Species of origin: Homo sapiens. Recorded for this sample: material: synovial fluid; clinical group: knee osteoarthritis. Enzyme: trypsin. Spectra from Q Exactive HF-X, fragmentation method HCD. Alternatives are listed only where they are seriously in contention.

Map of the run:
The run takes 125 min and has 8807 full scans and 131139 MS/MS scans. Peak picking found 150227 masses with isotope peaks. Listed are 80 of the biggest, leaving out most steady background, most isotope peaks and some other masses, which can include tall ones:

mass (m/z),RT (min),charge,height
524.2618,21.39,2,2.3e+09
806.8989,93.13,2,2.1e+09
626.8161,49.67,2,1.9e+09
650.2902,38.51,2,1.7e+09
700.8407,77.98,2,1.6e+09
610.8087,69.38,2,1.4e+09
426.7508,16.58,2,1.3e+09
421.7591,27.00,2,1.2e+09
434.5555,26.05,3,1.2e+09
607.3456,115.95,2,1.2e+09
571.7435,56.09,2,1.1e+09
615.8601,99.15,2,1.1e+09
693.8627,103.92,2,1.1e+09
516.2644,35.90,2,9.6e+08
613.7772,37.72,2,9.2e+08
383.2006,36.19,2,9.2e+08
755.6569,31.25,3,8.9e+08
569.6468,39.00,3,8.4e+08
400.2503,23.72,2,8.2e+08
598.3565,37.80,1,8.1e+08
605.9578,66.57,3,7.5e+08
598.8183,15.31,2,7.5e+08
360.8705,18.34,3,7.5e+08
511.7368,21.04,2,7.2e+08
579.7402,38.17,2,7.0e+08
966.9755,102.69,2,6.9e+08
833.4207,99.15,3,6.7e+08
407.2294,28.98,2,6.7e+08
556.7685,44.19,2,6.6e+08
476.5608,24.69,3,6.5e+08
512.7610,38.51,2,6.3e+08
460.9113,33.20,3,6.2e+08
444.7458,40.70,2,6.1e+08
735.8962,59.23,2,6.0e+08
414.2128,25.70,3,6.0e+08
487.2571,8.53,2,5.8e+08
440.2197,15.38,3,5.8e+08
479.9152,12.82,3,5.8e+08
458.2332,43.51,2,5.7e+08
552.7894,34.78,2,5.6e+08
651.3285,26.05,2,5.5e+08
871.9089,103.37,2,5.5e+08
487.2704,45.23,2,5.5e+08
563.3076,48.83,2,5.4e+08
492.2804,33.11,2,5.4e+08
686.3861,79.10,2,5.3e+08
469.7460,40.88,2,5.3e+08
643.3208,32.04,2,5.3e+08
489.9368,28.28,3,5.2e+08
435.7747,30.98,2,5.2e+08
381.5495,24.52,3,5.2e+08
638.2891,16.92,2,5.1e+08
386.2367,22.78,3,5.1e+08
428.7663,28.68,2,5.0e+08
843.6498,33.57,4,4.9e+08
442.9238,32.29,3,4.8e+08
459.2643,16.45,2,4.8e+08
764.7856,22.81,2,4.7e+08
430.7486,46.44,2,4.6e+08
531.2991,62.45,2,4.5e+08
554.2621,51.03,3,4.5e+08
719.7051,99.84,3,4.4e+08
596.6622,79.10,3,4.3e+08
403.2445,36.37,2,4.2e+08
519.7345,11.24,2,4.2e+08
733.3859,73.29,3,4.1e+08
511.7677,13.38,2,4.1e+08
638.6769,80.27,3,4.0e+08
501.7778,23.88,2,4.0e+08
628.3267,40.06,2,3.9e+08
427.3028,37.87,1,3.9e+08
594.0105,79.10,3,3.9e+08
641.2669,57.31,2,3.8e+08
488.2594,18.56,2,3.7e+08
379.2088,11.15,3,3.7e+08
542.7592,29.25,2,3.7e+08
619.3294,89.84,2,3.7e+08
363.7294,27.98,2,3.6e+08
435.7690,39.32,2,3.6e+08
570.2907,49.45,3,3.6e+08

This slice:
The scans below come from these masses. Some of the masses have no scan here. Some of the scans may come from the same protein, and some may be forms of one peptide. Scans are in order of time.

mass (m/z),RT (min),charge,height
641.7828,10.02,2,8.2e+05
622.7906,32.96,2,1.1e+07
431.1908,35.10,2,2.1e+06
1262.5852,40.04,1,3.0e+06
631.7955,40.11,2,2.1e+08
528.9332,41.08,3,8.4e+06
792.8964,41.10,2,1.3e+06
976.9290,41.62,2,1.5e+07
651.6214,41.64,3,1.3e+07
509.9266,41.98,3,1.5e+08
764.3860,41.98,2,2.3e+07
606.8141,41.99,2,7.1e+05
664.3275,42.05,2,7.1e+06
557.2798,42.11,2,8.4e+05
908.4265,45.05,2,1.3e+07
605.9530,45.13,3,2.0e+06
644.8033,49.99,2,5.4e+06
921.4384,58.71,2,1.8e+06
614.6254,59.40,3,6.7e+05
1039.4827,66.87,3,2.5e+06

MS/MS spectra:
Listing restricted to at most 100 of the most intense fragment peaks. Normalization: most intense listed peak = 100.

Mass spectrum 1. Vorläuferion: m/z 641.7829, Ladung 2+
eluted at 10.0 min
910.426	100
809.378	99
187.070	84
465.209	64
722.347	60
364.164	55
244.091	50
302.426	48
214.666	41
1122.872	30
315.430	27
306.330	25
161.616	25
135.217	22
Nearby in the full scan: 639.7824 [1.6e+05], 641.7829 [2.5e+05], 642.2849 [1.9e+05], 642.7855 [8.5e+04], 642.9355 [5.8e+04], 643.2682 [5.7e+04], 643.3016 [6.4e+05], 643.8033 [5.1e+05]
Proposed sequence: ADGETSGSITC(+57.02)GK 99%
Protein: Complement factor H (CFH, P08603)
Fragment assignments: 364.16 y3 +C(+57.02)GK; 465.21 y4 +T; 722.35 y7 +GSI; 809.38 y8 +S; 910.43 y9 +T; 187.07 b2 +AD; 244.09 b3 +G

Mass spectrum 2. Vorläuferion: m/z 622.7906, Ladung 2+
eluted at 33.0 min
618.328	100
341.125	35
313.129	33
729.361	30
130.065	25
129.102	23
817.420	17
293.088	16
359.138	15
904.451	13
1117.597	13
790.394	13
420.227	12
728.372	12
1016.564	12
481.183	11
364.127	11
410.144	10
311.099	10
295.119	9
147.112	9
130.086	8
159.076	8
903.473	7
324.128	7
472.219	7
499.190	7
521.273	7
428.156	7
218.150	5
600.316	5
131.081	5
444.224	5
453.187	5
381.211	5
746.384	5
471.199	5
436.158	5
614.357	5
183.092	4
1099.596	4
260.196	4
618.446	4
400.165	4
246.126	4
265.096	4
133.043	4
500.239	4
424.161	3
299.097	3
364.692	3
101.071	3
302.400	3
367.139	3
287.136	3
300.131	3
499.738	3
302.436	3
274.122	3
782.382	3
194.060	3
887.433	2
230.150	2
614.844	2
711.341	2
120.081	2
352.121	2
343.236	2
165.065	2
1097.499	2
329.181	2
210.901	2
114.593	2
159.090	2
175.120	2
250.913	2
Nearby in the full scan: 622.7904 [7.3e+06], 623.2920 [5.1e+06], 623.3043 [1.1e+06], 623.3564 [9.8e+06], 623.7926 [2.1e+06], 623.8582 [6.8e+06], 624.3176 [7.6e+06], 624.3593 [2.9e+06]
Proposed sequence: D(-18.01)GWSAQPTC(+57.02)IK 85% or something else 15%
Protein: Complement factor H (CFH, P08603)
Fragment assignments: 147.11 y1 +K; 260.20 y2 +I; 420.23 y3 +C(+57.02); 521.27 y4 +T; 618.33 y5 +P; 746.38 y6 +Q; 817.42 y7 +A; 904.45 y8 +S; 341.13 b3 +D(-18.01)GW; 428.16 b4 +S; 499.19 b5 +A; 129.10 y1-H2O; 130.09 y1-NH3; 600.32 y5-H2O; 728.37 y6-H2O; 729.36 y6-NH3; 364.69 y6-H2O++; 887.43 y8-NH3; 410.14 b4-H2O; 481.18 b5-H2O; 313.13 a3; 471.20 a5; 131.08 SA-CO internal; 159.08 SA internal; 246.13 C(+57.02)I-CO internal; 274.12 C(+57.02)I internal; 287.14 SAQ internal; 359.14 PTC(+57.02) internal; 472.22 PTC(+57.02)I internal; 101.07 Imm-Q; 133.04 Imm-C(cam); 159.09 Imm-W

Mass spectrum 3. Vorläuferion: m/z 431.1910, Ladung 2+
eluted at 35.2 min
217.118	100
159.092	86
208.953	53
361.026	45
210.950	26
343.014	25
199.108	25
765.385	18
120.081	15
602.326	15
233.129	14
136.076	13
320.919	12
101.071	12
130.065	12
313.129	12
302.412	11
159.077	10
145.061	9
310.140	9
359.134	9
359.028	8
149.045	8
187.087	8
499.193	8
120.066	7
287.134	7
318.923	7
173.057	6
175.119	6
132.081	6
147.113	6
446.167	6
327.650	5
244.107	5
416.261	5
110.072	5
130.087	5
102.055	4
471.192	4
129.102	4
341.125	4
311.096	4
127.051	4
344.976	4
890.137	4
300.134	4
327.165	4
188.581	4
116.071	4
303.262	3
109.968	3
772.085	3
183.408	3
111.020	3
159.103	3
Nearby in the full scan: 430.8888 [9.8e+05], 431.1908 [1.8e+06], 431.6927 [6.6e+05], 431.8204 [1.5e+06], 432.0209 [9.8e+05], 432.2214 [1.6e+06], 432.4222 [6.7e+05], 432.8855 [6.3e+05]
Proposed sequence: DGWSAQPT 98%
Protein: Complement factor H (CFH, P08603)
Fragment assignments: 120.07 y1 +T; 217.12 y2 +P; 173.06 b2 +DG; 359.13 b3 +W; 446.17 b4 +S; 102.06 y1-H2O; 199.11 y2-H2O; 327.17 y3-H2O; 341.13 b3-H2O; 499.19 b5-H2O; 145.06 a2; 287.13 SAQ internal; 101.07 Imm-Q; 159.09 Imm-W

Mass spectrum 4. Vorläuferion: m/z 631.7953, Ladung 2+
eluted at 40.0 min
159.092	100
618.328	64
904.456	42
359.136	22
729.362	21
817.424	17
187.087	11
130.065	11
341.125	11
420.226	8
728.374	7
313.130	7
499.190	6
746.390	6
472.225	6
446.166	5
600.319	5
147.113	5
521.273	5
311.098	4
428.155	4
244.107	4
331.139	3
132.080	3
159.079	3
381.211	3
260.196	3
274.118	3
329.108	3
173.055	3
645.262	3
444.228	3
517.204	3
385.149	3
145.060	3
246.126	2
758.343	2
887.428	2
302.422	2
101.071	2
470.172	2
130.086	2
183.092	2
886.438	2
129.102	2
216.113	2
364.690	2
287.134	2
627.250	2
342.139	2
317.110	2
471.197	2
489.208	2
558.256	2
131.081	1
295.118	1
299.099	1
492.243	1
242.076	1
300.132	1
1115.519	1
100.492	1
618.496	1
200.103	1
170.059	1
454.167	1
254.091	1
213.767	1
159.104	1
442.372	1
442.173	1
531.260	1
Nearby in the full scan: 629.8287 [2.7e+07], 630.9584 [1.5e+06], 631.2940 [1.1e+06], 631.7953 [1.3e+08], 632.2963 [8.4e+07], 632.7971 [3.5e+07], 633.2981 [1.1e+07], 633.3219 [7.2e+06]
Against scan 2, the neutral mass is about 18.01 Da heavier. Shared peaks include that scan's y1, y2, y3, y4, y5, y6, y7 and y8. Shifted by that mass: that scan's b3 to 359.14, b4 to 446.17, b5 to 517.20.
Proposed sequence: DGWSAQPTC(+57.02)IK 99%
Protein: Complement factor H (CFH, P08603)
Fragment assignments: 147.11 y1 +K; 260.20 y2 +I; 420.23 y3 +C(+57.02); 521.27 y4 +T; 618.33 y5 +P; 746.39 y6 +Q; 817.42 y7 +A; 904.46 y8 +S; 173.06 b2 +DG; 359.14 b3 +W; 446.17 b4 +S; 517.20 b5 +A; 645.26 b6 +Q; 129.10 y1-H2O; 130.09 y1-NH3; 600.32 y5-H2O; 728.37 y6-H2O; 729.36 y6-NH3; 364.69 y6-H2O++; 886.44 y8-H2O; 887.43 y8-NH3; 341.13 b3-H2O; 428.16 b4-H2O; 499.19 b5-H2O; 627.25 b6-H2O; 145.06 a2; 331.14 a3; 489.21 a5; 200.10 AQ internal; 216.11 GW-CO internal; 244.11 GW internal; 274.12 WS internal; 287.13 SAQ internal; 472.23 PTC(+57.02)I internal; 101.07 Imm-Q; 159.09 Imm-W

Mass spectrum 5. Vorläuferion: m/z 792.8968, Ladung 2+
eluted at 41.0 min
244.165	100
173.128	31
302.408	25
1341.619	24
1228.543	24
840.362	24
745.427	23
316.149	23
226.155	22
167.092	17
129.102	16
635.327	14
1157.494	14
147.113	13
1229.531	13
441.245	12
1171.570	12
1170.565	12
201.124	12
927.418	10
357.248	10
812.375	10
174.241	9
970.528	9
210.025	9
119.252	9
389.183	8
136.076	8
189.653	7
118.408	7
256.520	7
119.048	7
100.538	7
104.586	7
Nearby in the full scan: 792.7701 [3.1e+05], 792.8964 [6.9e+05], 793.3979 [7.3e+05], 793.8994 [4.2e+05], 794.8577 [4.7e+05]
Proposed sequence: SIDVAC(+57.02)H(+57.02)PGYALPK 75% or something else 25%
Protein: Complement factor H (CFH, P08603), if the peptide is right
Fragment assignments: 147.11 y1 +K; 244.17 y2 +P; 357.25 y3 +L; 745.43 y7; 1170.57 y10 +AC(+57.02)H(+57.02); 635.33 y11++ +V; 201.12 b2 +SI; 316.15 b3 +D; 840.36 b7; 1157.49 b10 +PGY; 1228.54 b11 +A; 1341.62 b12 +L; 129.10 y1-H2O; 226.16 y2-H2O; 173.13 a2; 812.38 a7; 389.18 PGYA internal; 136.08 Imm-Y; 1171.57 y10 iso1

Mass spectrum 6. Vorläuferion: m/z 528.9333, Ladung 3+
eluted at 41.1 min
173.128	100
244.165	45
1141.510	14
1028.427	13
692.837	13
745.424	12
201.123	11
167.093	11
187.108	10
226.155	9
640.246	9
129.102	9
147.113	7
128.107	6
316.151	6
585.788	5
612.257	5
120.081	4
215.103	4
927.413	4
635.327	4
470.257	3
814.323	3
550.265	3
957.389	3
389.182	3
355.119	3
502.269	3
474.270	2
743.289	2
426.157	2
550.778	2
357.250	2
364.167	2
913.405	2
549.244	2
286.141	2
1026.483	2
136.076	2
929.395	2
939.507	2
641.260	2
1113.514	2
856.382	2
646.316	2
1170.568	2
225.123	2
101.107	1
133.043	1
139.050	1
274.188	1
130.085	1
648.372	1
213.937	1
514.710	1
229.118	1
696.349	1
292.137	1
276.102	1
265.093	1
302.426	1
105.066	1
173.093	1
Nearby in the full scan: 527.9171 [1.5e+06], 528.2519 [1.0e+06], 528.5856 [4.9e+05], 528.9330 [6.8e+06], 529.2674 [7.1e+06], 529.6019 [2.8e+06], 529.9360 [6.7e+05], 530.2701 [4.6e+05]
Proposed sequence: SIDVAC(+57.02)H(+57.02)PGYALPK 90%
Protein: Complement factor H (CFH, P08603)
Fragment assignments: 147.11 y1 +K; 244.17 y2 +P; 357.25 y3 +L; 648.37 y6 +GYA; 745.42 y7 +P; 939.51 y8 +H(+57.02); 470.26 y8++; 1170.57 y10 +AC(+57.02); 585.79 y10++; 635.33 y11++ +V; 692.84 y12++ +D; 201.12 b2 +SI; 316.15 b3 +D; 129.10 y1-H2O; 130.09 y1-NH3; 226.16 y2-H2O; 173.13 a2; 187.11 DV-CO internal; 215.10 DV internal; 229.12 ID internal; 286.14 DVA internal; 355.12 C(+57.02)H(+57.02) internal; 389.18 PGYA internal; 426.16 AC(+57.02)H(+57.02) internal; 502.27 PGYAL internal; 101.11 Imm-K; 133.04 Imm-C(cam); 136.08 Imm-Y

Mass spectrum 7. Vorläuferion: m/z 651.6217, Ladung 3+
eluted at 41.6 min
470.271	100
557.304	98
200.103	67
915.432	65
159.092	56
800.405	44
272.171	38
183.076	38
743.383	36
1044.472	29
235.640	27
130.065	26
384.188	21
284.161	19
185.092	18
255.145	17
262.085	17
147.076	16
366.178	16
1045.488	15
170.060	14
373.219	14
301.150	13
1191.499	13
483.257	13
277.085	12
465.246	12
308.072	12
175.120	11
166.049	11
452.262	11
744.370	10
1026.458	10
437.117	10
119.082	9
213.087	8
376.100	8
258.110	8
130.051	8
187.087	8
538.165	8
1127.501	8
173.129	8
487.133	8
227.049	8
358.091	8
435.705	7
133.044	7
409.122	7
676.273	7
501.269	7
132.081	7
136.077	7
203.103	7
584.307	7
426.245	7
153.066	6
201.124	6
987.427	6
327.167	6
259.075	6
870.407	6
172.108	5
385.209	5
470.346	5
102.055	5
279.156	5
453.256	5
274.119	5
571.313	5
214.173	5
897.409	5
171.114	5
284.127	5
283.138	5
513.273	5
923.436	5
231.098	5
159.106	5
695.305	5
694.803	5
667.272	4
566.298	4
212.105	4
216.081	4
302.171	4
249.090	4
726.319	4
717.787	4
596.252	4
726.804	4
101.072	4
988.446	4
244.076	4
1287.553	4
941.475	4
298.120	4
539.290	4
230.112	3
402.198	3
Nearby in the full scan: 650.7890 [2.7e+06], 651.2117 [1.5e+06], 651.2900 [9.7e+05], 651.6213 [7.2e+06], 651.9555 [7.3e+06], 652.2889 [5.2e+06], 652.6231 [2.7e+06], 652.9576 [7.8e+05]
Proposed sequence: AQTTVTC(+57.02)M(+15.99)EN(+0.98)GWSPTPR 99%
Protein: Complement factor H (CFH, P08603)
Fragment assignments: 175.12 y1 +R; 272.17 y2 +P; 373.22 y3 +T; 470.27 y4 +P; 235.64 y4++; 557.30 y5 +S; 279.16 y5++; 743.38 y6 +W; 800.41 y7 +G; 915.43 y8 +N(+0.98); 1044.47 y9 +E; 1191.50 y10 +M(+15.99); 596.25 y10++; 676.27 y11++ +C(+57.02); 726.80 y12++ +T; 200.10 b2 +AQ; 301.15 b3 +T; 402.20 b4 +T; 501.27 b5 +V; 255.15 y2-NH3; 452.26 y4-H2O; 539.29 y5-H2O; 1026.46 y9-H2O; 667.27 y11-H2O++; 694.80 y12-CH4SO++; 717.79 y12-H2O++; 183.08 b2-NH3; 283.14 b3-H2O; 284.13 b3-NH3; 384.19 b4-H2O; 483.26 b5-H2O; 584.31 b6-H2O; 172.11 a2; 173.13 TV-CO internal; 185.09 SP internal; 201.12 TV internal; 203.10 TT internal; 212.11 QT-H2O internal; 230.11 QT internal; 244.08 TC(+57.02)-H2O internal; 249.09 M(+15.99)E-CO internal; 259.08 M(+15.99)E-H2O internal; 262.09 TC(+57.02) internal; 274.12 WS internal; 277.09 M(+15.99)E internal; 284.16 TTV-H2O internal; 302.17 TTV internal; 308.07 C(+57.02)M(+15.99) internal; 409.12 TC(+57.02)M(+15.99) internal; 437.12 C(+57.02)M(+15.99)E internal; 538.17 TC(+57.02)M(+15.99)E internal; 101.07 Imm-Q; 102.06 Imm-E; 133.04 Imm-C(cam); 159.09 Imm-W; 695.31 y12-CH4SO++ iso1

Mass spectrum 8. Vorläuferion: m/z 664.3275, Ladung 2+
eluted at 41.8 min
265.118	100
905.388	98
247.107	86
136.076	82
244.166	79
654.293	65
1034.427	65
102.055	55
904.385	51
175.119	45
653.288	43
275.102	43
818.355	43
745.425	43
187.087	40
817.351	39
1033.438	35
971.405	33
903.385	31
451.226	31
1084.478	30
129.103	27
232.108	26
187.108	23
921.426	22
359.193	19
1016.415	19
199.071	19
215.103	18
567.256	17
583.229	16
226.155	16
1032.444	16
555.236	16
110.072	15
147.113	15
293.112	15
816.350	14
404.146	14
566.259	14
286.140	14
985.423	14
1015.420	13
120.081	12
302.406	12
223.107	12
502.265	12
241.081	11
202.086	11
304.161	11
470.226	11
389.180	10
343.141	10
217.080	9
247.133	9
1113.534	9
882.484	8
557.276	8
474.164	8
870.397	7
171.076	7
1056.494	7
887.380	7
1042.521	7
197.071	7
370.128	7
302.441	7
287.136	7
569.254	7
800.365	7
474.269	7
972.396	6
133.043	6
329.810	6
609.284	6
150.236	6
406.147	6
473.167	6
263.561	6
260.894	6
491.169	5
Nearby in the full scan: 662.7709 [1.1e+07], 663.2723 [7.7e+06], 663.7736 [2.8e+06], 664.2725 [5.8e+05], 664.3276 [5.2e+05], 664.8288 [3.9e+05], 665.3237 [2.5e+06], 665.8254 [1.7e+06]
Compared with scan 6, the neutral mass is about 257.14 Da lighter. Shared peaks include scan 6's y1, y2 and y7.
Proposed sequence: DVAC(+57.02)HPGYALPK 99%
Protein: Complement factor H (CFH, P08603)
Fragment assignments: 147.11 y1 +K; 244.17 y2 +P; 745.43 y7; 882.48 y8 +H; 1042.52 y9 +C(+57.02); 557.28 y10++ +A; 215.10 b2 +DV; 286.14 b3 +A; 583.23 b5 +C(+57.02)H; 971.41 b9; 129.10 y1-H2O; 226.16 y2-H2O; 187.11 a2; 555.24 a5; 389.18 PGYA internal; 502.27 PGYAL internal; 110.07 Imm-H; 133.04 Imm-C(cam); 136.08 Imm-Y

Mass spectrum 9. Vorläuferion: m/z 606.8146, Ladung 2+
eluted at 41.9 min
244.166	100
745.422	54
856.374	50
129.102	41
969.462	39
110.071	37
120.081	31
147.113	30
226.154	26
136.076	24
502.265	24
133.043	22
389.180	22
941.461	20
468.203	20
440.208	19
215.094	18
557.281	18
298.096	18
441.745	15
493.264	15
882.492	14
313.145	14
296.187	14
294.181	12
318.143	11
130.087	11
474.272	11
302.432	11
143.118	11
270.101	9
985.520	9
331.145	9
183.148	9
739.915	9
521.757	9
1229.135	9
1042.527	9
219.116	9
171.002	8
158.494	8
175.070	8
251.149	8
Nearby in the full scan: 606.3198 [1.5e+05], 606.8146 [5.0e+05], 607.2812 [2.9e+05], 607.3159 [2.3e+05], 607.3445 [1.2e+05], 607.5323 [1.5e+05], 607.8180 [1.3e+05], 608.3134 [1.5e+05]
Relative to scan 8, the neutral mass is about 115.03 Da lighter. The peaks in common include scan 8's y1, y2, y7, y8, y9 and y10++. Moved by the same mass: that scan's b5 to 468.20 (b4 here), b9 to 856.37 (b8 here).
Proposed sequence: VAC(+57.02)HPGYALPK 99%
Protein: Complement factor H (CFH, P08603)
Fragment assignments: 147.11 y1 +K; 244.17 y2 +P; 745.42 y7; 882.49 y8 +H; 441.75 y8++; 1042.53 y9 +C(+57.02); 521.76 y9++; 557.28 y10++ +A; 331.15 b3 +VAC(+57.02); 468.20 b4 +H; 856.37 b8; 969.46 b9 +L; 129.10 y1-H2O; 130.09 y1-NH3; 226.15 y2-H2O; 143.12 a2; 440.21 a4; 941.46 a9; 270.10 C(+57.02)H-CO internal; 298.10 C(+57.02)H internal; 318.14 PGY internal; 389.18 PGYA internal; 502.27 PGYAL internal; 110.07 Imm-H; 133.04 Imm-C(cam); 136.08 Imm-Y

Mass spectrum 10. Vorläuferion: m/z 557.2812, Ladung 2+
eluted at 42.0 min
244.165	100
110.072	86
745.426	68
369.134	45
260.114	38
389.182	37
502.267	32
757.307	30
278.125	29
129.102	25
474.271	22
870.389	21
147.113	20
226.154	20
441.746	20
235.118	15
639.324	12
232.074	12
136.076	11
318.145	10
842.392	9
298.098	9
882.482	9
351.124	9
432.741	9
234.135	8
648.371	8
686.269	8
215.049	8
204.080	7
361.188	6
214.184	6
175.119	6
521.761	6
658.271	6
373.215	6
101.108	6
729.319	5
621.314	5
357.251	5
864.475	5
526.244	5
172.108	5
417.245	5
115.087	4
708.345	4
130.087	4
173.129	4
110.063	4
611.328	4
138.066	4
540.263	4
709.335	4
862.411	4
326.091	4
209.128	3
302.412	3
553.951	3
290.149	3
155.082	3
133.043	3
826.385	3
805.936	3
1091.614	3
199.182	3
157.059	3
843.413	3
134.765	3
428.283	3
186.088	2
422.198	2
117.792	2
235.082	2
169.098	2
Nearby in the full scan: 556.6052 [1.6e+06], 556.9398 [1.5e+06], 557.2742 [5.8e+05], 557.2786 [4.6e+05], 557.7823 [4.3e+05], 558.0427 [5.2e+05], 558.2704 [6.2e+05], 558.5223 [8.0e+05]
Relative to scan 9, this peptide measures about 99.07 Da lighter. Recurring here: that scan's y1, y2, y7, y8, y8++ and y9++. Moved by the same mass: scan 9's b3 to 232.07 (b2 here), b4 to 369.13 (b3 here), b8 to 757.31 (b7 here), b9 to 870.39 (b8 here).
Proposed sequence: AC(+57.02)HPGYALPK 99%
Protein: Complement factor H (CFH, P08603)
Fragment assignments: 147.11 y1 +K; 244.17 y2 +P; 357.25 y3 +L; 428.28 y4 +A; 648.37 y6 +GY; 745.43 y7 +P; 373.22 y7++; 882.48 y8 +H; 441.75 y8++; 521.76 y9++ +C(+57.02); 232.07 b2 +AC(+57.02); 369.13 b3 +H; 686.27 b6 +PGY; 757.31 b7 +A; 870.39 b8 +L; 129.10 y1-H2O; 130.09 y1-NH3; 226.15 y2-H2O; 351.12 b3-H2O; 204.08 a2; 842.39 a8; 155.08 PG internal; 235.12 HP internal; 298.10 C(+57.02)H internal; 318.15 PGY internal; 389.18 PGYA internal; 502.27 PGYAL internal; 101.11 Imm-K; 110.07 Imm-H; 133.04 Imm-C(cam); 136.08 Imm-Y

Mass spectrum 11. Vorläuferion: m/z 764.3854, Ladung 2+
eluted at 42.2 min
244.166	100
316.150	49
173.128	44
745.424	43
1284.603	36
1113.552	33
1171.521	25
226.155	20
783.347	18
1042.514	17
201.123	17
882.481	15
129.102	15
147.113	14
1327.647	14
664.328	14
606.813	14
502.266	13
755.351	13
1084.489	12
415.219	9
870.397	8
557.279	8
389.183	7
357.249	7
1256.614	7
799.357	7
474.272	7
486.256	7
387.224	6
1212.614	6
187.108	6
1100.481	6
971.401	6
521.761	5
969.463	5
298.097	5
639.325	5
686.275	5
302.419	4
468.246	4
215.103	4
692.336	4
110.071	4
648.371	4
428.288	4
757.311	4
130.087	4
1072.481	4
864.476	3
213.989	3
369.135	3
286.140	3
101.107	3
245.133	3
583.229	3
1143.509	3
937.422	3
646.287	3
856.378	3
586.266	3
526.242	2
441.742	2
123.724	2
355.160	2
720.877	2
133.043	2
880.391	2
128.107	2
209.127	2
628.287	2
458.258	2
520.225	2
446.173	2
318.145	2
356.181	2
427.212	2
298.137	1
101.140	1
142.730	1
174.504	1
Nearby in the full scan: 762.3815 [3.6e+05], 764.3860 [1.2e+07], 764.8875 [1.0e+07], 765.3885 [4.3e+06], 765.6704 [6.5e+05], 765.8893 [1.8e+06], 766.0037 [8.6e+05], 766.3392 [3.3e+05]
Compared with scan 6, the neutral mass is about 57.02 Da lighter. The peaks in common include scan 6's b2, b3, y1, y2, y3, y6 and y7. Moved by the same mass, divided by the ion's charge: that scan's y8 to 882.48, y8++ to 441.74, y10 to 1113.55, y10++ to 557.28, y11++ to 606.81.
Proposed sequence: SIDVAC(+57.02)HPGYALPK 99%
Protein: Complement factor H (CFH, P08603)
Fragment assignments: 147.11 y1 +K; 244.17 y2 +P; 357.25 y3 +L; 428.29 y4 +A; 648.37 y6 +GY; 745.42 y7 +P; 882.48 y8 +H; 441.74 y8++; 1042.51 y9 +C(+57.02); 521.76 y9++; 1113.55 y10 +A; 557.28 y10++; 1212.61 y11 +V; 606.81 y11++; 1327.65 y12 +D; 664.33 y12++; 201.12 b2 +SI; 316.15 b3 +D; 415.22 b4 +V; 486.26 b5 +A; 646.29 b6 +C(+57.02); 783.35 b7 +H; 880.39 b8 +P; 937.42 b9 +G; 1100.48 b10 +Y; 1171.52 b11 +A; 586.27 b11++; 1284.60 b12 +L; 129.10 y1-H2O; 130.09 y1-NH3; 226.16 y2-H2O; 298.14 b3-H2O; 468.25 b5-H2O; 173.13 a2; 387.22 a4; 458.26 a5; 755.35 a7; 1072.48 a10; 1256.61 a12; 187.11 DV-CO internal; 215.10 DV internal; 286.14 DVA internal; 298.10 C(+57.02)H internal; 318.15 PGY internal; 369.14 AC(+57.02)H internal; 389.18 PGYA internal; 446.17 DVAC(+57.02) internal; 502.27 PGYAL internal; 101.11 Imm-K; 110.07 Imm-H; 133.04 Imm-C(cam)

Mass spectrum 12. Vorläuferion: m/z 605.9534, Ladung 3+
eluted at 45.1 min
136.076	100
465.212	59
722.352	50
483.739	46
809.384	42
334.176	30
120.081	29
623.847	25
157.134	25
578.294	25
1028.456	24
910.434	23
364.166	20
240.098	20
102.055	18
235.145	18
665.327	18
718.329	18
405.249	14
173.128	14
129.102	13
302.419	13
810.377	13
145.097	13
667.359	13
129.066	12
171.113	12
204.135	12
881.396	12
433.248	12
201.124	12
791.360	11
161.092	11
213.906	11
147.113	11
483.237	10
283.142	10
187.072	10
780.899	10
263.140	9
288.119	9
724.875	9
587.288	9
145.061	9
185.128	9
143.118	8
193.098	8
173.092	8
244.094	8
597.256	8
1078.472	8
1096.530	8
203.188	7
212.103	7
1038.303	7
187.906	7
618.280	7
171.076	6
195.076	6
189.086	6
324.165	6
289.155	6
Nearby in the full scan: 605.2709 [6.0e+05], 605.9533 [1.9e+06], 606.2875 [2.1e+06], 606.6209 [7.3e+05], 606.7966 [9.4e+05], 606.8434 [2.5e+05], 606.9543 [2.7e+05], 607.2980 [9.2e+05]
Against scan 1, the neutral mass is about 533.29 Da heavier. Shared peaks include that scan's y3, y4, y7, y8 and y9.
Proposed sequence: LGYVTADGETSGSITC(+57.02)GK 99%
Protein: Complement factor H (CFH, P08603)
Fragment assignments: 147.11 y1 +K; 204.14 y2 +G; 364.17 y3 +C(+57.02); 465.21 y4 +T; 578.29 y5 +I; 665.33 y6 +S; 722.35 y7 +G; 809.38 y8 +S; 910.43 y9 +T; 171.11 b2 +LG; 334.18 b3 +Y; 433.25 b4 +V; 129.10 y1-H2O; 324.17 y6-H2O++; 791.36 y8-H2O; 1078.47 y11-H2O; 597.26 y12-H2O++; 143.12 a2; 405.25 a4; 145.06 SG internal; 145.10 TA-CO internal; 161.09 TS-CO internal; 171.08 TS-H2O internal; 173.09 TA internal; 173.13 VT-CO internal; 187.07 AD internal; 189.09 TS internal; 201.12 VT internal; 235.15 YV-CO internal; 244.09 ADG internal; 263.14 YV internal; 288.12 TAD internal; 102.06 Imm-E; 136.08 Imm-Y
Likely also present: AIFYMNNPSR, charge 2, m/z 606.80; its peaks: 185.13 b2; 587.29 y5; 718.33 y6; 881.40 y7; 1028.46 y8

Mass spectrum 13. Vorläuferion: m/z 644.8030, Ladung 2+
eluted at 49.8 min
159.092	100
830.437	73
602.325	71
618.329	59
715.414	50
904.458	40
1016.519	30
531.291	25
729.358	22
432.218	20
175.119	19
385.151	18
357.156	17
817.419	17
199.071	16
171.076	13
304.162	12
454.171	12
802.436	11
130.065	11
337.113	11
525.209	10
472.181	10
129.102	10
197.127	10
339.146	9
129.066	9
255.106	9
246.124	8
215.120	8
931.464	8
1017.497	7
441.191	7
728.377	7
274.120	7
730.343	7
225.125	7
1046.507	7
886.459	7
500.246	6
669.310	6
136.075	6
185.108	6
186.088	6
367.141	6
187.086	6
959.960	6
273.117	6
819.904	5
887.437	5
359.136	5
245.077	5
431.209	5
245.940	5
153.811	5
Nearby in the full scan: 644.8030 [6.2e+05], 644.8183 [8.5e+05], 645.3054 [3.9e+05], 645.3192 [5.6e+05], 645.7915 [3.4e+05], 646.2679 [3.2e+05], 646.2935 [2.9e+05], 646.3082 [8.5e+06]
Proposed sequence: (+26.02)-DGWSAQPTC(+57.02)IK 35% or something else 65%
Protein: Complement factor H (CFH, P08603), if the peptide is right
Fragment assignments: 618.33 y5; 817.42 y7 +AQ; 904.46 y8 +S; 199.07 b2 +(+26.02)-DG; 385.15 b3 +W; 472.18 b4 +S; 129.10 y1-H2O; 728.38 y6-H2O; 729.36 y6-NH3; 886.46 y8-H2O; 887.44 y8-NH3; 367.14 b3-H2O; 454.17 b4-H2O; 525.21 b5-H2O; 171.08 a2; 357.16 a3; 246.12 WS-CO internal; 274.12 WS internal; 359.14 PTC(+57.02) internal; 159.09 Imm-W

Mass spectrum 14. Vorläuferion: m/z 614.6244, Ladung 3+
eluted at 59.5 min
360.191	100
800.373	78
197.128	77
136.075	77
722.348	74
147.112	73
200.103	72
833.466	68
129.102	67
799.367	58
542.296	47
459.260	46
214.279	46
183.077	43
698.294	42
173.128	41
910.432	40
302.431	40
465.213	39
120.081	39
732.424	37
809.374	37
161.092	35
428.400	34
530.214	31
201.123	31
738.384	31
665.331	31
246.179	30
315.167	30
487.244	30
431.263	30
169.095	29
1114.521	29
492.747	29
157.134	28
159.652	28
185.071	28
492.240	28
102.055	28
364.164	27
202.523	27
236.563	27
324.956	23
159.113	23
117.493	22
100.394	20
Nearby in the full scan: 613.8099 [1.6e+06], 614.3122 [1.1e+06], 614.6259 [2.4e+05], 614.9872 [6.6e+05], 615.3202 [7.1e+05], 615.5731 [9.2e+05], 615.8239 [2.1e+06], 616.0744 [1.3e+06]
Relative to scan 12, the neutral mass is about 26.01 Da heavier. The peaks in common include that scan's y1, y3, y4, y6, y7, y8 and y9. Shifted by that mass: scan 12's b2 to 197.13, b3 to 360.19, b4 to 459.26.
Proposed sequence: (+26.02)-LGYVTADGETSGSITC(+57.02)GK 90%
Protein: Complement factor H (CFH, P08603)
Fragment assignments: 147.11 y1 +K; 364.16 y3 +C(+57.02)G; 465.21 y4 +T; 665.33 y6 +SI; 722.35 y7 +G; 809.37 y8 +S; 910.43 y9 +T; 197.13 b2 +(+26.02)-LG; 360.19 b3 +Y; 459.26 b4 +V; 129.10 y1-H2O; 542.30 b5-H2O; 431.26 a4; 102.06 Imm-E; 136.08 Imm-Y

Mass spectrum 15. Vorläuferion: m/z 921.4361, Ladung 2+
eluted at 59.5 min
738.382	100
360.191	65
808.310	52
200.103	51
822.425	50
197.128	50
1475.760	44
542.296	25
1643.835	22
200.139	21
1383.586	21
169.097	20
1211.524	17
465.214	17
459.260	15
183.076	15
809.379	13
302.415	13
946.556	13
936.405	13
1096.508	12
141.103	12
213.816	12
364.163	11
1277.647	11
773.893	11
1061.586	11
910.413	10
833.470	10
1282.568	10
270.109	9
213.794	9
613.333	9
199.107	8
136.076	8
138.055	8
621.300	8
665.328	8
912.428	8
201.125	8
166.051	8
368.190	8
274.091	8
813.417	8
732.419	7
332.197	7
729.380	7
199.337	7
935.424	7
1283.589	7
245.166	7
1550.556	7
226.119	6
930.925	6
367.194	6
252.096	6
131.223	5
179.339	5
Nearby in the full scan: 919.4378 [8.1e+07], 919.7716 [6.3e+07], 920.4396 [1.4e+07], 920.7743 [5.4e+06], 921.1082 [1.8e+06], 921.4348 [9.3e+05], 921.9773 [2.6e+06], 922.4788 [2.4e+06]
Same neutral mass as scan 14, in a different charge state and at about the same time. The peaks in common include scan 14's b2, b3, b4, y3, y4, y6, y8 and y9.
Proposed sequence: (+26.02)-LGYVTADGETSGSITC(+57.02)GK 85% or something else 15%
Protein: Complement factor H (CFH, P08603)
Fragment assignments: 364.16 y3 +C(+57.02)GK; 465.21 y4 +T; 665.33 y6 +SI; 809.38 y8 +SG; 910.41 y9 +T; 1096.51 y11 +GE; 1211.52 y12 +D; 1282.57 y13 +A; 1383.59 y14 +T; 197.13 b2 +(+26.02)-LG; 360.19 b3 +Y; 459.26 b4 +V; 542.30 b5-H2O; 613.33 b6-H2O; 332.20 a3; 912.43 parent-H2O++; 136.08 Imm-Y

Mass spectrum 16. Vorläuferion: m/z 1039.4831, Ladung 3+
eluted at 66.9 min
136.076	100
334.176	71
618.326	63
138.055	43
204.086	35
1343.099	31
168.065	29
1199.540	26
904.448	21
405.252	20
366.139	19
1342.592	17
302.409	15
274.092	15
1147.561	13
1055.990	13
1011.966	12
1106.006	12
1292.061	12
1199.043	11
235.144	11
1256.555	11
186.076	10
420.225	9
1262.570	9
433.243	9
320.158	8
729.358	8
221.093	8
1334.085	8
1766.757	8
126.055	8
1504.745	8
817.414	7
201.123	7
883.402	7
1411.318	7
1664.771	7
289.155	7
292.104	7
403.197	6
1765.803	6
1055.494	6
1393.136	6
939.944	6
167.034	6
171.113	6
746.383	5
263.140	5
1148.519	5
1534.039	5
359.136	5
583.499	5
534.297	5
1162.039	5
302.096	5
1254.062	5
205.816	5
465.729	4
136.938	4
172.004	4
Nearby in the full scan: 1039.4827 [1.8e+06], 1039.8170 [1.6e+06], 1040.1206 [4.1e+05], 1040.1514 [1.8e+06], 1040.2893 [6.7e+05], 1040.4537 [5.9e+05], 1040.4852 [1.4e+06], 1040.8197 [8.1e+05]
Compared with scan 12, the neutral mass is about 1300.59 Da heavier. Recurring here: that scan's b2, b3 and b4. Moved by the same mass: scan 12's y2 to 1504.75 (y13 here), y3 to 1664.77 (y14 here), y4 to 1765.80 (y15 here).
Proposed sequence: LGYVTADGETSGSITC(+57.02)GK(+57.02)DGWSAQPTC(+57.02)IK 70% or something else 30%
Protein: Complement factor H (CFH, P08603), if the peptide is right
Fragment assignments: 420.23 y3 +C(+57.02)IK; 618.33 y5 +PT; 746.38 y6 +Q; 817.41 y7 +A; 904.45 y8 +S; 1147.56 y10 +GW; 1262.57 y11 +D; 1504.75 y13 +GK(+57.02); 1664.77 y14 +C(+57.02); 1765.80 y15 +T; 883.40 y15++; 939.94 y16++ +I; 1011.97 y18++ +GS; 1055.49 y19++ +S; 1106.01 y20++ +T; 1199.04 y22++ +GE; 1256.56 y23++ +D; 1292.06 y24++ +A; 1342.59 y25++ +T; 171.11 b2 +LG; 334.18 b3 +Y; 433.24 b4 +V; 534.30 b5 +T; 403.20 y3-NH3; 729.36 y6-NH3; 1162.04 y21-NH3++; 1334.09 y25-NH3++; 405.25 a4; 201.12 VT internal; 221.09 GY internal; 235.14 YV-CO internal; 263.14 YV internal; 302.10 DGE internal; 320.16 GYV internal; 359.14 DGW internal; 136.08 Imm-Y; 1055.99 y19++ iso1; 1199.54 y22++ iso1; 1343.10 y25++ iso1

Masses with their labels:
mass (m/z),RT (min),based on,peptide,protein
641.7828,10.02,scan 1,ADGETSGSITC(+57.02)GK,CFH
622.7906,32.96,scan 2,D(-18.01)GWSAQPTC(+57.02)IK,CFH
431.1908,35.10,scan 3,DGWSAQPT,CFH
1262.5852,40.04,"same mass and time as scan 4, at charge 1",DGWSAQPTC(+57.02)IK,CFH
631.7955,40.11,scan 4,DGWSAQPTC(+57.02)IK,CFH
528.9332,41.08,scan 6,SIDVAC(+57.02)H(+57.02)PGYALPK,CFH
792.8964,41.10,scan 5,SIDVAC(+57.02)H(+57.02)PGYALPK (uncertain),"CFH, if the peptide is right"
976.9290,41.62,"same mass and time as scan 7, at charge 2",AQTTVTC(+57.02)M(+15.99)EN(+0.98)GWSPTPR,CFH
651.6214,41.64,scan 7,AQTTVTC(+57.02)M(+15.99)EN(+0.98)GWSPTPR,CFH
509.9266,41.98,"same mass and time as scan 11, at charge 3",SIDVAC(+57.02)HPGYALPK,CFH
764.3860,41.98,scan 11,SIDVAC(+57.02)HPGYALPK,CFH
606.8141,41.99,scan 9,VAC(+57.02)HPGYALPK,CFH
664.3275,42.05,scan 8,DVAC(+57.02)HPGYALPK,CFH
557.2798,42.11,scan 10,AC(+57.02)HPGYALPK,CFH
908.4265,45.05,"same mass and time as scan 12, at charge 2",LGYVTADGETSGSITC(+57.02)GK,CFH
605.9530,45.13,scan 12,LGYVTADGETSGSITC(+57.02)GK,CFH
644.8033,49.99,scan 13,(+26.02)-DGWSAQPTC(+57.02)IK (only a guess),"CFH, if the peptide is right"
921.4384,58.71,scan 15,(+26.02)-LGYVTADGETSGSITC(+57.02)GK,CFH
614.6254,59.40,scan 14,(+26.02)-LGYVTADGETSGSITC(+57.02)GK,CFH
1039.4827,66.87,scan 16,LGYVTADGETSGSITC(+57.02)GK(+57.02)DGWSAQPTC(+57.02)IK (uncertain),"CFH, if the peptide is right"

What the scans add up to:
- Scans 1, 2, 3, 4, 6, 7, 8, 9, 10, 11, 12, 14 and 15: 9 peptides of Complement factor H (CFH, P08603). These scans cover residues 411-441 and 479-507 of its 1231 residues. Scans 5, 13 and 16 may belong here too.